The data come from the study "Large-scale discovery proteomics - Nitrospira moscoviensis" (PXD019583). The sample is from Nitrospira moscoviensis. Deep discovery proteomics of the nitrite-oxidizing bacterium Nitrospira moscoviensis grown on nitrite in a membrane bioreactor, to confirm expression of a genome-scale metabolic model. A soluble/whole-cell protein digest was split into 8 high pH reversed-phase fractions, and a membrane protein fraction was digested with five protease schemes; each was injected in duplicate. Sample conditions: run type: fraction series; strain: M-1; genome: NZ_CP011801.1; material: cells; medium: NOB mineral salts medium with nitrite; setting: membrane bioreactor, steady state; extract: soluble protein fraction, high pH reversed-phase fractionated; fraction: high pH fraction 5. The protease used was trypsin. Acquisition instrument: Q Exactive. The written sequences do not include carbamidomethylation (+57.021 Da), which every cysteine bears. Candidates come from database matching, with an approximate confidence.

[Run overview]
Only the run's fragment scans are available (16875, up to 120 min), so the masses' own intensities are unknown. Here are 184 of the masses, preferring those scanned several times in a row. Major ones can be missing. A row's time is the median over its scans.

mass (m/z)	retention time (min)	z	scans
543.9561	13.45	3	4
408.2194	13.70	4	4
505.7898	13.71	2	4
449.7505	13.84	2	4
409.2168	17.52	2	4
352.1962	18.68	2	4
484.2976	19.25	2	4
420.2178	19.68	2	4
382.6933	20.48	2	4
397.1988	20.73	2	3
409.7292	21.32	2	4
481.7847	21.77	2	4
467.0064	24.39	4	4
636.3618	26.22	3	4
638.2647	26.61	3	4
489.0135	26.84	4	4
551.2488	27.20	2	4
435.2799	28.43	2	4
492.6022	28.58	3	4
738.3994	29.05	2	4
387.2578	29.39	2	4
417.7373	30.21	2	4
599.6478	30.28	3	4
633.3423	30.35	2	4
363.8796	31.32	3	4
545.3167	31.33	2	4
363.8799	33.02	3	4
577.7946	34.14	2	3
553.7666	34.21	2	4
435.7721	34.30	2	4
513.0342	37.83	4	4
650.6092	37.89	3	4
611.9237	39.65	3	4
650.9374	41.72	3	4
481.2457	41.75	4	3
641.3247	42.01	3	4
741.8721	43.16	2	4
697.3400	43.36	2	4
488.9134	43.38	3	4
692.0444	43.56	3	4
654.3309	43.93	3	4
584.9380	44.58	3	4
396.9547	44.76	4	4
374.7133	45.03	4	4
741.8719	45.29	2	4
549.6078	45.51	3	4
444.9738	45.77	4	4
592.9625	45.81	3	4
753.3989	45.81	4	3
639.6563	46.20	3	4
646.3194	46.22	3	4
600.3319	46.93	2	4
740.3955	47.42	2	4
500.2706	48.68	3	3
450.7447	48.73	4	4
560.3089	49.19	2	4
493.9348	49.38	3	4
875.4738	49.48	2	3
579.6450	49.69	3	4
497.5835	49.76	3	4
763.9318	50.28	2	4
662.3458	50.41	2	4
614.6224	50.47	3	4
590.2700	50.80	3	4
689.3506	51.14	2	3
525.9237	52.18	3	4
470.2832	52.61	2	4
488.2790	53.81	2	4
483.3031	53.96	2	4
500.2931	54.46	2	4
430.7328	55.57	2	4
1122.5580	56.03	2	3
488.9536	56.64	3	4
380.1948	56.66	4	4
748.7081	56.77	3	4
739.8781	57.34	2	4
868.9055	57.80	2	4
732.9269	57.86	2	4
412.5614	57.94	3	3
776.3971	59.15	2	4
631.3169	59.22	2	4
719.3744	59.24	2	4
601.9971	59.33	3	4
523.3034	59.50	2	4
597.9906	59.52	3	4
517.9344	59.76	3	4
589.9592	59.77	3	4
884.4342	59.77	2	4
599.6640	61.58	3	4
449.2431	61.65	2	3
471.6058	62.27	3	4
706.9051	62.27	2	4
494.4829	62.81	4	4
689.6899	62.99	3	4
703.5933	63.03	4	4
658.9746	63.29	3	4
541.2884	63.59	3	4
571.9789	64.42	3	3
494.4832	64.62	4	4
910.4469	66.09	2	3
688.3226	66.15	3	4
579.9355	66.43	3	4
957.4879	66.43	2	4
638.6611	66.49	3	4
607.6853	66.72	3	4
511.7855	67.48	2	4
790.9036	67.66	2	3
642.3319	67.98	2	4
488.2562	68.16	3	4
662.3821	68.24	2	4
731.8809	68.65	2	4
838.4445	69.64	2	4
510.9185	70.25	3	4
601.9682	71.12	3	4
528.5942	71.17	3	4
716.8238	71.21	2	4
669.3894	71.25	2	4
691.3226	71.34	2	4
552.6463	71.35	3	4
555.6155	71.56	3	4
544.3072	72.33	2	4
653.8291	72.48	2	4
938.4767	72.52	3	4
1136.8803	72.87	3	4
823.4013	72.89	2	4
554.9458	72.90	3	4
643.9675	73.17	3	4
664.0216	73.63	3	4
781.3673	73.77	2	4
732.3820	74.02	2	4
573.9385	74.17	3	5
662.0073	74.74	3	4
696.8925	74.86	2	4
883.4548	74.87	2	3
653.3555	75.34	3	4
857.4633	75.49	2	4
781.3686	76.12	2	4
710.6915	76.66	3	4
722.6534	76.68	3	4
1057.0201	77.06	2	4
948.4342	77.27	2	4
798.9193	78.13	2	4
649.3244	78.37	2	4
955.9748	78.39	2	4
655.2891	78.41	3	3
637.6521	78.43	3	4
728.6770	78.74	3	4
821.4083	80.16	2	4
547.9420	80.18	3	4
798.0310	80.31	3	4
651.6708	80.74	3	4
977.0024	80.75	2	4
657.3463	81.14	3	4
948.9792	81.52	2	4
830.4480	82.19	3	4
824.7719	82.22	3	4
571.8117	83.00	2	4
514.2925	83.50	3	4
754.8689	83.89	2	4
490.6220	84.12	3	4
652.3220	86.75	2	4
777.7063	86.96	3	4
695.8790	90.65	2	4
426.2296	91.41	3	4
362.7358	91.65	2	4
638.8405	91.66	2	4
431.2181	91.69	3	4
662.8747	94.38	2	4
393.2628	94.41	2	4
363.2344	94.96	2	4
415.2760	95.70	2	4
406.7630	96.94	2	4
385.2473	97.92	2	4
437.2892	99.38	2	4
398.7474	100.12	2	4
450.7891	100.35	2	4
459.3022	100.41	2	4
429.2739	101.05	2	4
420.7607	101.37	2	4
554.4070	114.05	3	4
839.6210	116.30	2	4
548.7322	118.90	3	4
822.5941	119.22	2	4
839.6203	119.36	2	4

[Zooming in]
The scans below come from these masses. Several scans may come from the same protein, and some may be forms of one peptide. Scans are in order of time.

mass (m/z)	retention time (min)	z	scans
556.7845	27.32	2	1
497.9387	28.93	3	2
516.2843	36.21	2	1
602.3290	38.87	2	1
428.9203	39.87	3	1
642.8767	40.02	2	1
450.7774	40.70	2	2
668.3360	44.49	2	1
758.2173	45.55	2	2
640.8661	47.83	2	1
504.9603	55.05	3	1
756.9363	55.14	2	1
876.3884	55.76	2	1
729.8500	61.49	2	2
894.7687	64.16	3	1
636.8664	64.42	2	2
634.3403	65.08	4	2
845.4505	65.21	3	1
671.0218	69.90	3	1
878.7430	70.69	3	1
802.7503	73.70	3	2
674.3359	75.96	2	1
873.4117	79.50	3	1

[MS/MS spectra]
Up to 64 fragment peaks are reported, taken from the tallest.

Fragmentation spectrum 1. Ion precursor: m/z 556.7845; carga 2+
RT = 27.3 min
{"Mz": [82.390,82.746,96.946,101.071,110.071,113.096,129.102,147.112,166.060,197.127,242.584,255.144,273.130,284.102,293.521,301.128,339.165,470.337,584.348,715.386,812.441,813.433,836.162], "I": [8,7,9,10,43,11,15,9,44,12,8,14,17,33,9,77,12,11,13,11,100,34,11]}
Assignment: YHPMGALAPR
Estimated confidence: 90%
From: L-aspartate oxidase (nadB, A0A0K2GI08)
Fragment matches:
H immonium 110.071
y2-NH3 255.144
a2 273.130
b2 301.128
y6 584.348
y7 715.386
y8 812.441

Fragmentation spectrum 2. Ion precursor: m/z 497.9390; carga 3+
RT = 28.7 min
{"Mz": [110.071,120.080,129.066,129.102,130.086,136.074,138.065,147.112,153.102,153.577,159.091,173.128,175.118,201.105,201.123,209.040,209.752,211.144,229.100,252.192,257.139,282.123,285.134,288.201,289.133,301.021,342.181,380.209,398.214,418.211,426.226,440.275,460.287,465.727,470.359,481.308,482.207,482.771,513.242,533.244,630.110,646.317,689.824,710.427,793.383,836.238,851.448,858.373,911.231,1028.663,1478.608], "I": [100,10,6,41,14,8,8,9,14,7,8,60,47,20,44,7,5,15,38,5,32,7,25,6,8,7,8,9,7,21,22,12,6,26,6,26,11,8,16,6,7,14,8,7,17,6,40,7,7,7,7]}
Assignment: TVVPMLPAQDHKR
Estimated confidence: 99%
From: Phosphoribosylamine--glycine ligase (purD, A0A0K2GC88)
Fragment matches:
H immonium 110.071
a2 173.128
y1 175.118
b2 201.123
y5++ 342.181
y10+++ 398.214
y7++ 426.226
y3 440.275
y8++ 482.771
y7 851.448

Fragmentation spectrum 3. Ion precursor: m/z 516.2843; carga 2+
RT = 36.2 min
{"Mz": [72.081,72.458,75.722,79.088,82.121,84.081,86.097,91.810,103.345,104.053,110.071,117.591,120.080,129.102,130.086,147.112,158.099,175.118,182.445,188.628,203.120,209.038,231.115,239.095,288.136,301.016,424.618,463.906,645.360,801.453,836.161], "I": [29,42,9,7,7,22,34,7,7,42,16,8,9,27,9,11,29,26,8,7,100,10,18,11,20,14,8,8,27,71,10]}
Assignment: MVGVNTAIAR
Estimated confidence: 90%
From: Trypsin-like serine protease (NITMOv2_3766, A0A0K2GHP7)
Fragment matches:
V immonium 72.081
L/I immonium 86.097
M immonium 104.053
y1 175.118
a2 203.120
b2 231.115
b3 288.136
y6 645.360
y8 801.453

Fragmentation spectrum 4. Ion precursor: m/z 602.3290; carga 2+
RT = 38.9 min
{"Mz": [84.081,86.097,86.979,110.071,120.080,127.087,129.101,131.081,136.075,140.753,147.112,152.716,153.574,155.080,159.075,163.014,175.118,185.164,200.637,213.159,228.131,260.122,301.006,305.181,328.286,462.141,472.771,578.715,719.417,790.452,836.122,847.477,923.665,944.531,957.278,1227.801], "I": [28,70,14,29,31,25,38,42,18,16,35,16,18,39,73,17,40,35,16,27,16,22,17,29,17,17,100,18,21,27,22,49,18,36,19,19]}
Assignment: SATPGATLSLTGK
Estimated confidence: 99%
From: IPT/TIG domain-containing protein (NITMOv2_2480, A0A0K2GD69)
Fragment matches:
K-NH3 immonium 84.081
L/I immonium 86.097
int(PG-CO) 127.087
y1-H2O 129.101
a2 131.081
y1 147.112
int(PG) 155.080
b2 159.075
b3 260.122
y3 305.181
y10++ 472.771
y7 719.417
y8 790.452
y9 847.477
y10 944.531

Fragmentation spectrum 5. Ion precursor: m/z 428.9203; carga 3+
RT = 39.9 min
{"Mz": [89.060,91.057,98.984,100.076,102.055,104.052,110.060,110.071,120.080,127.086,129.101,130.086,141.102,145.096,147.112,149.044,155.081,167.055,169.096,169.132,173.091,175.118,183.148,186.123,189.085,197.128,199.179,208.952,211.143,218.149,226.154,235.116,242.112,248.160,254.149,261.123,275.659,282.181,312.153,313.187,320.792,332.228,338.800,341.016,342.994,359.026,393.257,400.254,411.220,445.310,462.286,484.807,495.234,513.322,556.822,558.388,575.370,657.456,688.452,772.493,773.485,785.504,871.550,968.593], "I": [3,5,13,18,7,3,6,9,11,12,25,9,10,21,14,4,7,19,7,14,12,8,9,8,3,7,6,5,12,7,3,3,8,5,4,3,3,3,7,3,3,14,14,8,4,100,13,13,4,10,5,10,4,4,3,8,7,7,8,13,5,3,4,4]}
Assignment: ATSGPVDVLIGKK
Estimated confidence: 99%
From: IPT/TIG domain-containing protein (NITMOv2_2480, A0A0K2GD69)
Fragment matches:
y1-H2O 129.101
y1-NH3 130.086
a2 145.096
y1 147.112
b2-H2O 155.081
b2 173.091
b3-H2O 242.112
int(GPV) 254.149
int(PVD) 312.153
y3 332.228
int(PVDV) 411.220
y4 445.310
y9++ 484.807
y10++ 513.322
y5 558.388
y6 657.456
y7 772.493
y8 871.550
y9 968.593

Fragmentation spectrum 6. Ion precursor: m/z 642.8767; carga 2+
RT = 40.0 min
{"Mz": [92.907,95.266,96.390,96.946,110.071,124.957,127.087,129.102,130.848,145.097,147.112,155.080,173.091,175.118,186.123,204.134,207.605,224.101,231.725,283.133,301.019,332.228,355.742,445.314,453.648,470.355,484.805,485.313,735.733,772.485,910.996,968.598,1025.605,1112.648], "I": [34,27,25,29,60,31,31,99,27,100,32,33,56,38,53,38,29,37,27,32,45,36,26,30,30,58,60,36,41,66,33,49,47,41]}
Same neutral mass as scan 5, at another charge and at about the same time. Shared peaks include that scan's b2, y1, y3, y4, y7, y9 and y9++.
Assignment: ATSGPVDVLIGKK
Estimated confidence: 98%
From: IPT/TIG domain-containing protein (NITMOv2_2480, A0A0K2GD69)
Fragment matches:
y1-H2O 129.102
a2 145.097
y1 147.112
b2-H2O 155.080
b2 173.091
y3 332.228
y4 445.314
y9++ 484.805
y7 772.485
y9 968.598
y11 1112.648

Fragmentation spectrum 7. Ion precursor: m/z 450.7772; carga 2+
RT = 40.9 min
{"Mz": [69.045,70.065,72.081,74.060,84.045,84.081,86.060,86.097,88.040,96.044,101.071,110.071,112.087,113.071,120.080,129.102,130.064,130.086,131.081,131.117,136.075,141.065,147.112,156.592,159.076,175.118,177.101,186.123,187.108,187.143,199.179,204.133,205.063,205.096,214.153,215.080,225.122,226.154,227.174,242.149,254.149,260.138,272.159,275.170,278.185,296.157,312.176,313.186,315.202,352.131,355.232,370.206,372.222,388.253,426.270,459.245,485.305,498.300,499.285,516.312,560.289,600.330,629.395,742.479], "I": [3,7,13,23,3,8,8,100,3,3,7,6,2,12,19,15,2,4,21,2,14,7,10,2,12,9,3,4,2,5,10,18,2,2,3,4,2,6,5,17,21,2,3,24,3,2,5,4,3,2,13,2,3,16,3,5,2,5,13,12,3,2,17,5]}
Assignment: GTLLQIAGK
Estimated confidence: 99%
From: IPT/TIG domain-containing protein (NITMOv2_2480, A0A0K2GD69)
Fragment matches:
T immonium 74.060
Q-NH3 immonium 84.045
K-NH3 immonium 84.081
L/I immonium 86.097
Q immonium 101.071
y1-H2O 129.102
y1-NH3 130.086
a2 131.081
b2-H2O 141.065
y1 147.112
b2 159.076
y2-H2O 186.123
y2-NH3 187.108
int(LL-CO) 199.179
y2 204.133
int(LQ-CO) 214.153
int(LL) 227.174
int(LQ) 242.149
b3-H2O 254.149
b3 272.159
y3 275.170
int(QIA) 313.186
y6++ 315.202
int(LLQ) 355.232
int(QIAG) 370.206
y4 388.253
int(LQIA) 426.270
y5-NH3 499.285
y5 516.312
y6 629.395
y7 742.479

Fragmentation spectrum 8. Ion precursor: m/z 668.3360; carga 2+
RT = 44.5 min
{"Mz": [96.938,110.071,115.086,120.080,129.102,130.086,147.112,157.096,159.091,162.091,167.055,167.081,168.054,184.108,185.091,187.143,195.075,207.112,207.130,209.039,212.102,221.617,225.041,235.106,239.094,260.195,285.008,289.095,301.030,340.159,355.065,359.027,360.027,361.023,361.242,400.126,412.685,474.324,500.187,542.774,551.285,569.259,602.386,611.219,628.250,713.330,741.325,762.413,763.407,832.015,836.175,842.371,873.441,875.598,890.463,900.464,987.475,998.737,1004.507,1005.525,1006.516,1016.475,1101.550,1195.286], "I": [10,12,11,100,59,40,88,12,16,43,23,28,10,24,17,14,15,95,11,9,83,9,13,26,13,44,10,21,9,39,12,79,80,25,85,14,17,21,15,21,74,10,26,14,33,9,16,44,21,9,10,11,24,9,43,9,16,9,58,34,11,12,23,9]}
Assignment: FSPNQCQITLK
Estimated confidence: 99%
From: Lipoprotein (NITMOv2_0409, A0A0K2G7D5)
Fragment matches:
F immonium 120.080
y1-H2O 129.102
y1-NH3 130.086
y1 147.112
int(SP-CO) 157.096
int(SP-H2O) 167.081
int(PN-CO) 184.108
int(SP) 185.091
a2 207.112
int(PN) 212.102
b2 235.106
y2 260.195
int(QC) 289.095
int(PNQ) 340.159
y3 361.242
y4 474.324
int(PNQC) 500.187
y9-NH3++ 542.774
y9++ 551.285
y5 602.386
int(PNQCQ) 628.250
int(PNQCQI) 741.325
y6 762.413
y7-NH3 873.441
y7 890.463
y8 1004.507

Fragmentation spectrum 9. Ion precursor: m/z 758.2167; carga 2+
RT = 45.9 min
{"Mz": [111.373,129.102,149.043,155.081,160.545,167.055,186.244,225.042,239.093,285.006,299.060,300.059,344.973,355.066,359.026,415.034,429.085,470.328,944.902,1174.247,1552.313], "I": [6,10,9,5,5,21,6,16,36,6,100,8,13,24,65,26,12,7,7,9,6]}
Assignment: not identified

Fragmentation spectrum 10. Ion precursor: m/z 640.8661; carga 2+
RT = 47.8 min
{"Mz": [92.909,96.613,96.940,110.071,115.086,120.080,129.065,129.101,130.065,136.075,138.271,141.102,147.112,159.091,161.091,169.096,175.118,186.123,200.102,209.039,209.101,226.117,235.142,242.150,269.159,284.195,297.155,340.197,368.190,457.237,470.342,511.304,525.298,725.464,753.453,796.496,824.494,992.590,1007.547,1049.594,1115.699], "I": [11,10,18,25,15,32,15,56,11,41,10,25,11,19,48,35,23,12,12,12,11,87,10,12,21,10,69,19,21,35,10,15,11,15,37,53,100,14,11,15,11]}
Assignment: LREALGLAPAGAAA
Estimated confidence: 90%
From: DNA polymerase III subunit delta' (holB, A0A0K2GFV6)
Fragment matches:
y2 161.091
int(AGA) 200.102
int(PAG) 226.117
int(ALG) 242.150
int(LGL) 284.195
int(APAG) 297.155
int(PAGAA) 368.190
y6 457.237
b11++ 525.298
a7 725.464
b7 753.453
a8 796.496
b8 824.494
b10 992.590
b11 1049.594

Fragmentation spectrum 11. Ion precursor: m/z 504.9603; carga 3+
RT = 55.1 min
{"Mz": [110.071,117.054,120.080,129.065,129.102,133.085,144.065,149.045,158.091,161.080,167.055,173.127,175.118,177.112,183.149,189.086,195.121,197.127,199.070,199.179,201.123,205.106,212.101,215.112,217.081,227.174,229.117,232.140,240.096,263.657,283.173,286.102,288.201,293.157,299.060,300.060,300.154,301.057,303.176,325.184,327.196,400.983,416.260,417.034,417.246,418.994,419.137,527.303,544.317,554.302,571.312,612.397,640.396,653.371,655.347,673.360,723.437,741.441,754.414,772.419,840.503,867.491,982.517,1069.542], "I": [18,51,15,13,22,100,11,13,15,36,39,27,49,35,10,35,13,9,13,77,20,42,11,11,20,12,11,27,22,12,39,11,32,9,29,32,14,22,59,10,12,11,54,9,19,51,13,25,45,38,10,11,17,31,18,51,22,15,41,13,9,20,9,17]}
Assignment: KVLEGITVEQLAGR
Estimated confidence: 99%
From: Putative HTH-type transcriptional regulator, rrf2 family (NITMOv2_0333, A0A0K2G719)
Fragment matches:
y1-NH3 158.091
y1 175.118
y2-NH3 215.112
y2 232.140
int(LEG) 300.154
y3 303.176
y4 416.260
y5 544.317
b6 640.396
y6-H2O 655.347
y6 673.360
b7-H2O 723.437
b7 741.441
y7-H2O 754.414
y7 772.419
b8 840.503

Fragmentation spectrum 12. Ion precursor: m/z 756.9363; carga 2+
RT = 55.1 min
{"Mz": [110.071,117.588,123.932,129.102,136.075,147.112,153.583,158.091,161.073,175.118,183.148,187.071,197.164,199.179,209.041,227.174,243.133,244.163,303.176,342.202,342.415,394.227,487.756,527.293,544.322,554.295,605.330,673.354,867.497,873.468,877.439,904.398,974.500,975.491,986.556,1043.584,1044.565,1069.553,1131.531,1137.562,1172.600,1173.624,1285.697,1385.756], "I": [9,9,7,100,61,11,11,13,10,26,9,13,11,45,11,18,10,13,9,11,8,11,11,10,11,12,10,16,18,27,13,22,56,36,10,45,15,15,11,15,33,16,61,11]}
The same neutral mass as scan 11, at another charge and at about the same time. The peaks in common include that scan's y1, y3, y5 and y6.
Assignment: KVLEGITVEQLAGR
Estimated confidence: 99%
From: Putative HTH-type transcriptional regulator, rrf2 family (NITMOv2_0333, A0A0K2G719)
Fragment matches:
y1-NH3 158.091
y1 175.118
y3 303.176
int(VLE) 342.202
y5-NH3 527.293
y5 544.322
y6 673.354
y8 873.468
y9 986.556
y10 1043.584
y11 1172.600
y12 1285.697

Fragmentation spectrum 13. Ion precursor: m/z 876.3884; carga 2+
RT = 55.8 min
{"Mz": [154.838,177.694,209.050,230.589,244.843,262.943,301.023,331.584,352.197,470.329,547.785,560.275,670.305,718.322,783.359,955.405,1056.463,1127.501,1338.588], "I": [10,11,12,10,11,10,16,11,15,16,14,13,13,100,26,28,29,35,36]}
Assignment: TTNPPNATGDGMAMAFR
Estimated confidence: 90%
From: L-aspartate oxidase (nadB, A0A0K2GI08)
Fragment matches:
y14++ 718.322
y7 783.359
y9 955.405
y10 1056.463
y11 1127.501
y13 1338.588

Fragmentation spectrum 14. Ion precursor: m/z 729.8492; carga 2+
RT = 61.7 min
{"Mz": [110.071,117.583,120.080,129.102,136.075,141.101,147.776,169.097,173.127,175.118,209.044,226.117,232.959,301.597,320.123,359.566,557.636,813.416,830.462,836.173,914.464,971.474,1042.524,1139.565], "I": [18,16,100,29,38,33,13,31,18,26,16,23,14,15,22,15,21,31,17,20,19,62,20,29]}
Assignment: FGDPAGTGFVTYAR
Estimated confidence: 90%
From: Putative Amylo-alpha-1,6-glucosidase (NITMOv2_2514, A0A0K2GEB6)
Fragment matches:
F immonium 120.080
Y immonium 136.075
int(PA-CO) 141.101
int(PA) 169.097
y1 175.118
int(PAG) 226.117
b3 320.123
y7 813.416
y8 914.464
y9 971.474
y10 1042.524
y11 1139.565

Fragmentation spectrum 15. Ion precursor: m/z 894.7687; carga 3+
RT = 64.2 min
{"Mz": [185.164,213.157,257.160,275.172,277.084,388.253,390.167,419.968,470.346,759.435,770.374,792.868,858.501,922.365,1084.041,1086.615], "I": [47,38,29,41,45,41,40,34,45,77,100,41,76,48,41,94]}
Assignment: GIM[Oxidation]EGTGKPEYGTCVDIVTQAAIQK
Estimated confidence: 60%
From: K(+)-insensitive pyrophosphate-energized proton pump (hppA, A0A0K2GGC2), if the peptide is right
Fragment matches:
y5-NH3++ 257.160
y2 275.172
int(M[Oxidation]E) 277.084
y3 388.253
int(IM[Oxidation]E) 390.167
y7 759.435
y8 858.501
y10 1086.615

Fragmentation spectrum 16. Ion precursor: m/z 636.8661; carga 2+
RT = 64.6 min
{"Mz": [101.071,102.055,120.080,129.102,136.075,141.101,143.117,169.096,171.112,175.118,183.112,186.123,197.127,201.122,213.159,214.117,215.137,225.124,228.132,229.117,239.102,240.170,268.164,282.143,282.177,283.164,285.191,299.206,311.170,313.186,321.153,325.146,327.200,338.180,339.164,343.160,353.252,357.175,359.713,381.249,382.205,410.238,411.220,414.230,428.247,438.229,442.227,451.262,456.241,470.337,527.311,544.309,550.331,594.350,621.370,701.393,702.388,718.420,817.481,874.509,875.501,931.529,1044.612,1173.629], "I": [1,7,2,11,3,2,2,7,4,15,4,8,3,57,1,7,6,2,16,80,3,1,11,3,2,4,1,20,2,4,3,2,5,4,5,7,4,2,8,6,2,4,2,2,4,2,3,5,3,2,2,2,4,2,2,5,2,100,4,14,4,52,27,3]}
Assignment: VEIGGVPAVIYR
Estimated confidence: 99%
From: IPT/TIG domain-containing protein (NITMOv2_2480, A0A0K2GD69)
Fragment matches:
E immonium 102.055
Y immonium 136.075
int(PA-CO) 141.101
int(IG-CO) 143.117
int(PA) 169.096
int(IG) 171.112
y1 175.118
int(VP) 197.127
a2 201.122
int(VI) 213.159
int(GGV) 214.117
int(IGG) 228.132
b2 229.117
int(VPA) 268.164
int(GGVP) 311.170
y2-NH3 321.153
int(IGGV) 327.200
y2 338.180
int(EIGG) 357.175
y6++ 359.713
int(PAVI) 381.249
a5 428.247
b5-H2O 438.229
y3 451.262
b5 456.241
int(PAVIY) 544.309
y4 550.331
y5 621.370
y6-NH3 701.393
y6 718.420
y7 817.481
y8 874.509
y9 931.529
y10 1044.612

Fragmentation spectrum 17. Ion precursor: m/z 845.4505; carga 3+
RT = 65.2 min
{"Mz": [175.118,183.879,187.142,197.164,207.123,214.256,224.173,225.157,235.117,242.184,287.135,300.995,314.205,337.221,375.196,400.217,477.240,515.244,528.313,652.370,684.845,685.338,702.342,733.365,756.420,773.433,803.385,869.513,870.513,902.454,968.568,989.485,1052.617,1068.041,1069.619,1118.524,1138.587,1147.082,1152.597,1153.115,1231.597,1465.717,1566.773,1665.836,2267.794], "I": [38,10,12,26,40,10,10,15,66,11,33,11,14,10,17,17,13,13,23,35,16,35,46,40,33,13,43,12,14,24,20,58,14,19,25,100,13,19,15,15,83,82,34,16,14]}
Assignment: KLSAGAIDIVTPHIESVTPTEAER
Estimated confidence: 99%
From: IPT/TIG domain-containing protein (NITMOv2_2480, A0A0K2GD69)
Fragment matches:
y1 175.118
int(PH-CO) 207.123
b2-H2O 224.173
b2-NH3 225.157
int(PH) 235.117
b2 242.184
y2-NH3 287.135
int(IVT) 314.205
y3 375.196
int(PHIE) 477.240
b6 528.313
b13++ 652.370
y12++ 684.845
y6 702.342
y13++ 733.365
b8 756.420
b15++ 773.433
y7 803.385
b9 869.513
y8 902.454
b10 968.568
y9 989.485
y20++ 1068.041
b11 1069.619
y10 1118.524
y22++ 1147.082
y11 1231.597
y13 1465.717
y14 1566.773
y15 1665.836

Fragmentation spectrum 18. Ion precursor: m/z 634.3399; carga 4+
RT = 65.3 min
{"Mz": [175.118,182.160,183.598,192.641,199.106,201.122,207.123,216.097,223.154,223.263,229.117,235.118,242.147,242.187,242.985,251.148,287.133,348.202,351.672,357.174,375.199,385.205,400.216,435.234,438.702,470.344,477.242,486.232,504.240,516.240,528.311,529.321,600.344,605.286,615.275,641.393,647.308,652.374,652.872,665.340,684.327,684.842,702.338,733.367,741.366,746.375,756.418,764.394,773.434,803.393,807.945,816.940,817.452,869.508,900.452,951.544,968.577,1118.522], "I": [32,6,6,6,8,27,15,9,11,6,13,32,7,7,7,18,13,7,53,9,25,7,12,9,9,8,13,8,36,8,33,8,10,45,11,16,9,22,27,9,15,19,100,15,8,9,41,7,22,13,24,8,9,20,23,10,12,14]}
The same neutral mass as scan 17, in a different charge state and at about the same time. Shared peaks include scan 17's b15++, y1, y3, y6, y7, y10, y12++ and y13++.
Assignment: KLSAGAIDIVTPHIESVTPTEAER
Estimated confidence: 99%
From: IPT/TIG domain-containing protein (NITMOv2_2480, A0A0K2GD69)
Fragment matches:
y1 175.118
int(TP) 199.106
int(LS) 201.122
int(PH-CO) 207.123
int(SAG) 216.097
int(HI-CO) 223.154
int(ID) 229.117
int(PH) 235.118
int(GAI) 242.147
b2 242.187
int(HI) 251.148
y2-NH3 287.133
int(PHI) 348.202
y6++ 351.672
int(GAID) 357.174
y3 375.199
int(SVTP) 385.205
int(VTPH) 435.234
int(PHIE) 477.242
y4-H2O 486.232
y4 504.240
b6 528.311
y5 605.286
b7 641.393
b13++ 652.374
b13++ iso1 652.872
y6-H2O 684.327
y12++ 684.842
y6 702.338
y13++ 733.367
b8 756.418
b15++ 773.434
y7 803.393
b16-H2O++ 807.945
b16++ 816.940
b9 869.508
b10-NH3 951.544
b10 968.577
y10 1118.522

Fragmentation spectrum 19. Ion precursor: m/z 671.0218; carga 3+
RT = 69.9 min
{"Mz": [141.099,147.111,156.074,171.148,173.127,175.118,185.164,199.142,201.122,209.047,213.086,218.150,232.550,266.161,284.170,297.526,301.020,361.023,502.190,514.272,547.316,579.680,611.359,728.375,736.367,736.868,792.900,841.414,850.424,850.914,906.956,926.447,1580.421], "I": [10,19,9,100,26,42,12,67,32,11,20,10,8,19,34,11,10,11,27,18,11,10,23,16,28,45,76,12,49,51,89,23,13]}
Assignment: VVLDIETVQAPREEWAR
Estimated confidence: 90%
From: Predicted 3'-5' exonuclease PolB-like domain-containing protein (NITMOv2_2313, A0A0K2GCQ3)
Fragment matches:
a2 171.148
int(TV-CO) 173.127
y1 175.118
b2 199.142
int(TV) 201.122
y12++ 736.367
y12++ iso1 736.868
y13++ 792.900
y14-H2O++ 841.414
y14++ 850.424
y15++ 906.956
y7-NH3 926.447

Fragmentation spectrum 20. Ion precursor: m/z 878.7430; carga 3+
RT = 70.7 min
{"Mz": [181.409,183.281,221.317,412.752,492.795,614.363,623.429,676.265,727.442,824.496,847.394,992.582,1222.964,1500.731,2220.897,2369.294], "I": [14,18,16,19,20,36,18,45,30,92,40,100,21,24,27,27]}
Assignment: VGDGDTGLNTGGM[Oxidation]GAYCPAPLGTPALR
Estimated confidence: 60%
From: Phosphoribosylamine--glycine ligase (purD, A0A0K2GC88), if the peptide is right
Fragment matches:
y8++ 412.752
y6 614.363
y7 727.442
y8 824.496
y10 992.582

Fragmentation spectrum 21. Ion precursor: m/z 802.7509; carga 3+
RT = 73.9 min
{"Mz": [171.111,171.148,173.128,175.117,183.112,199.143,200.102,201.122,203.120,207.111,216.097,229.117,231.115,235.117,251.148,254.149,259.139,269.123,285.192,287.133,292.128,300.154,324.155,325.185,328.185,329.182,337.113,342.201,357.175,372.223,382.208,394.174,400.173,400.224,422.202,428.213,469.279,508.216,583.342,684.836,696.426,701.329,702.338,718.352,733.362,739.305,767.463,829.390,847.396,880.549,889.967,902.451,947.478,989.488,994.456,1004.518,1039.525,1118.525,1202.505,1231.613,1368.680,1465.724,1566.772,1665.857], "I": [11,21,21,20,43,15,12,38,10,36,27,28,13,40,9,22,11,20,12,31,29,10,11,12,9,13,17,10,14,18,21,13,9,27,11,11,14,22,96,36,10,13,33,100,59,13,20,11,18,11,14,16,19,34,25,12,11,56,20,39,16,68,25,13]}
Against scan 17, the neutral mass is about 128.10 Da lighter. Recurring here: that scan's y9, y10, y11, y12++, y13, y13++, y14 and y15. Moved by the same mass: scan 17's b6 to 400.224 (b5 here).
Assignment: LSAGAIDIVTPHIESVTPTEAER
Estimated confidence: 99%
From: IPT/TIG domain-containing protein (NITMOv2_2480, A0A0K2GD69)
Fragment matches:
a2 173.128
y1 175.117
b2-H2O 183.112
int(AGA) 200.102
b2 201.122
int(SAG) 216.097
int(ID) 229.117
int(PH) 235.117
int(HI) 251.148
b3-H2O 254.149
y2-NH3 287.133
int(AID) 300.154
int(DIV) 328.185
b4 329.182
int(IDI) 342.201
int(GAID) 357.175
a5 372.223
b5-H2O 382.208
b5 400.224
y12++ 684.836
y6 702.338
y13++ 733.362
y16++ 889.967
y8 902.451
y17++ 947.478
y9 989.488
y19++ 1039.525
y10 1118.525
y11 1231.613
y12 1368.680
y13 1465.724
y14 1566.772
y15 1665.857

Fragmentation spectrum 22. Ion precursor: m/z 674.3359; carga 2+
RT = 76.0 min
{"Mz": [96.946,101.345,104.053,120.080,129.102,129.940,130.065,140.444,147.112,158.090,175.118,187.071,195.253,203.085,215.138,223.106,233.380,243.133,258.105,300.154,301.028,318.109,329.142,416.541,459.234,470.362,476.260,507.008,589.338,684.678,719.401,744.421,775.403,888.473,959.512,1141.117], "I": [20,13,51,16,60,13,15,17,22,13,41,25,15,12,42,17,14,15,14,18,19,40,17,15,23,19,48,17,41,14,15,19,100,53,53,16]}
Assignment: GEMAALGEIPFGR
Estimated confidence: 99%
From: Putative Amylo-alpha-1,6-glucosidase (NITMOv2_2514, A0A0K2GEB6)
Fragment matches:
M immonium 104.053
F immonium 120.080
y1-NH3 158.090
y1 175.118
b2 187.071
int(MA) 203.085
int(EI-CO) 215.138
int(EI) 243.133
int(LGE) 300.154
b3 318.109
y4-NH3 459.234
y4 476.260
y5 589.338
y7 775.403
y9 959.512

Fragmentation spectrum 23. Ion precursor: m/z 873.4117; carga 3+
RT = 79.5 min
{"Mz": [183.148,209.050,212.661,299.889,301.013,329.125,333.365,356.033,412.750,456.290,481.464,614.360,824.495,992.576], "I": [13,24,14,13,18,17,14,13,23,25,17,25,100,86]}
Assignment: VGDGDTGLNTGGMGAYCPAPLGTPALR
Estimated confidence: 60%
From: Phosphoribosylamine--glycine ligase (purD, A0A0K2GC88), if the peptide is right
Fragment matches:
int(CPA) 329.125
y8++ 412.750
y4 456.290
y6 614.360
y8 824.495
y10 992.576

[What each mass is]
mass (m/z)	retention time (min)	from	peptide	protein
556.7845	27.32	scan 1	YHPMGALAPR	nadB
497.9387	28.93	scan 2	TVVPMLPAQDHKR	purD
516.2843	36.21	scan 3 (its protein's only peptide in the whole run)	MVGVNTAIAR	Trypsin-like serine protease (A0A0K2GHP7) (rests on one peptide)
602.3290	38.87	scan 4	SATPGATLSLTGK	IPT/TIG domain-containing protein (A0A0K2GD69)
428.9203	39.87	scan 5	ATSGPVDVLIGKK	IPT/TIG domain-containing protein (A0A0K2GD69)
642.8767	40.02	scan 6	ATSGPVDVLIGKK	IPT/TIG domain-containing protein (A0A0K2GD69)
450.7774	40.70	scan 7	GTLLQIAGK	IPT/TIG domain-containing protein (A0A0K2GD69)
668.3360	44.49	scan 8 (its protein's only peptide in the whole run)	FSPNQCQITLK	Lipoprotein (A0A0K2G7D5) (rests on one peptide)
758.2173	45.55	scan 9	unknown	-
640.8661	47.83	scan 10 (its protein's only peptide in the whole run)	LREALGLAPAGAAA	holB (rests on one peptide)
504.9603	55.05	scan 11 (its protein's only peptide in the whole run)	KVLEGITVEQLAGR	Putative HTH-type transcriptional regulator, rrf2 family (A0A0K2G719) (rests on one peptide)
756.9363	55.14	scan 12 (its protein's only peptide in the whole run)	KVLEGITVEQLAGR	Putative HTH-type transcriptional regulator, rrf2 family (A0A0K2G719) (rests on one peptide)
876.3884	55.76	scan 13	TTNPPNATGDGMAMAFR	nadB
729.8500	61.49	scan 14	FGDPAGTGFVTYAR	Putative Amylo-alpha-1,6-glucosidase (A0A0K2GEB6)
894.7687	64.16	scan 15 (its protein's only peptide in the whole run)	GIM[Oxidation]EGTGKPEYGTCVDIVTQAAIQK (uncertain)	hppA, if the peptide is right (rests on one peptide)
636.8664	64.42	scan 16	VEIGGVPAVIYR	IPT/TIG domain-containing protein (A0A0K2GD69)
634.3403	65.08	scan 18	KLSAGAIDIVTPHIESVTPTEAER	IPT/TIG domain-containing protein (A0A0K2GD69)
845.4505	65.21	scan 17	KLSAGAIDIVTPHIESVTPTEAER	IPT/TIG domain-containing protein (A0A0K2GD69)
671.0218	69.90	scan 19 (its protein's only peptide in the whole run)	VVLDIETVQAPREEWAR	Predicted 3'-5' exonuclease PolB-like domain-containing protein (A0A0K2GCQ3) (rests on one peptide)
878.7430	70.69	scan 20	VGDGDTGLNTGGM[Oxidation]GAYCPAPLGTPALR (uncertain)	purD, if the peptide is right
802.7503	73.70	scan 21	LSAGAIDIVTPHIESVTPTEAER	IPT/TIG domain-containing protein (A0A0K2GD69)
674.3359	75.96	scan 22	GEMAALGEIPFGR	Putative Amylo-alpha-1,6-glucosidase (A0A0K2GEB6)
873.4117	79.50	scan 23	VGDGDTGLNTGGMGAYCPAPLGTPALR (uncertain)	purD, if the peptide is right

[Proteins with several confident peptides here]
- Scans 1 and 13: 2 peptides of L-aspartate oxidase (nadB, A0A0K2GI08). These scans cover residues 210-226 and 277-286 of its 562 residues.
- Scans 4, 5, 6, 7, 16, 17, 18 and 21: 6 peptides of IPT/TIG domain-containing protein (NITMOv2_2480, A0A0K2GD69). These scans cover residues 34-46, 84-129 and 339-350 of its 568 residues.
- Scans 14 and 22: 2 peptides of Putative Amylo-alpha-1,6-glucosidase (NITMOv2_2514, A0A0K2GEB6). These scans cover residues 352-364 and 409-422 of its 722 residues.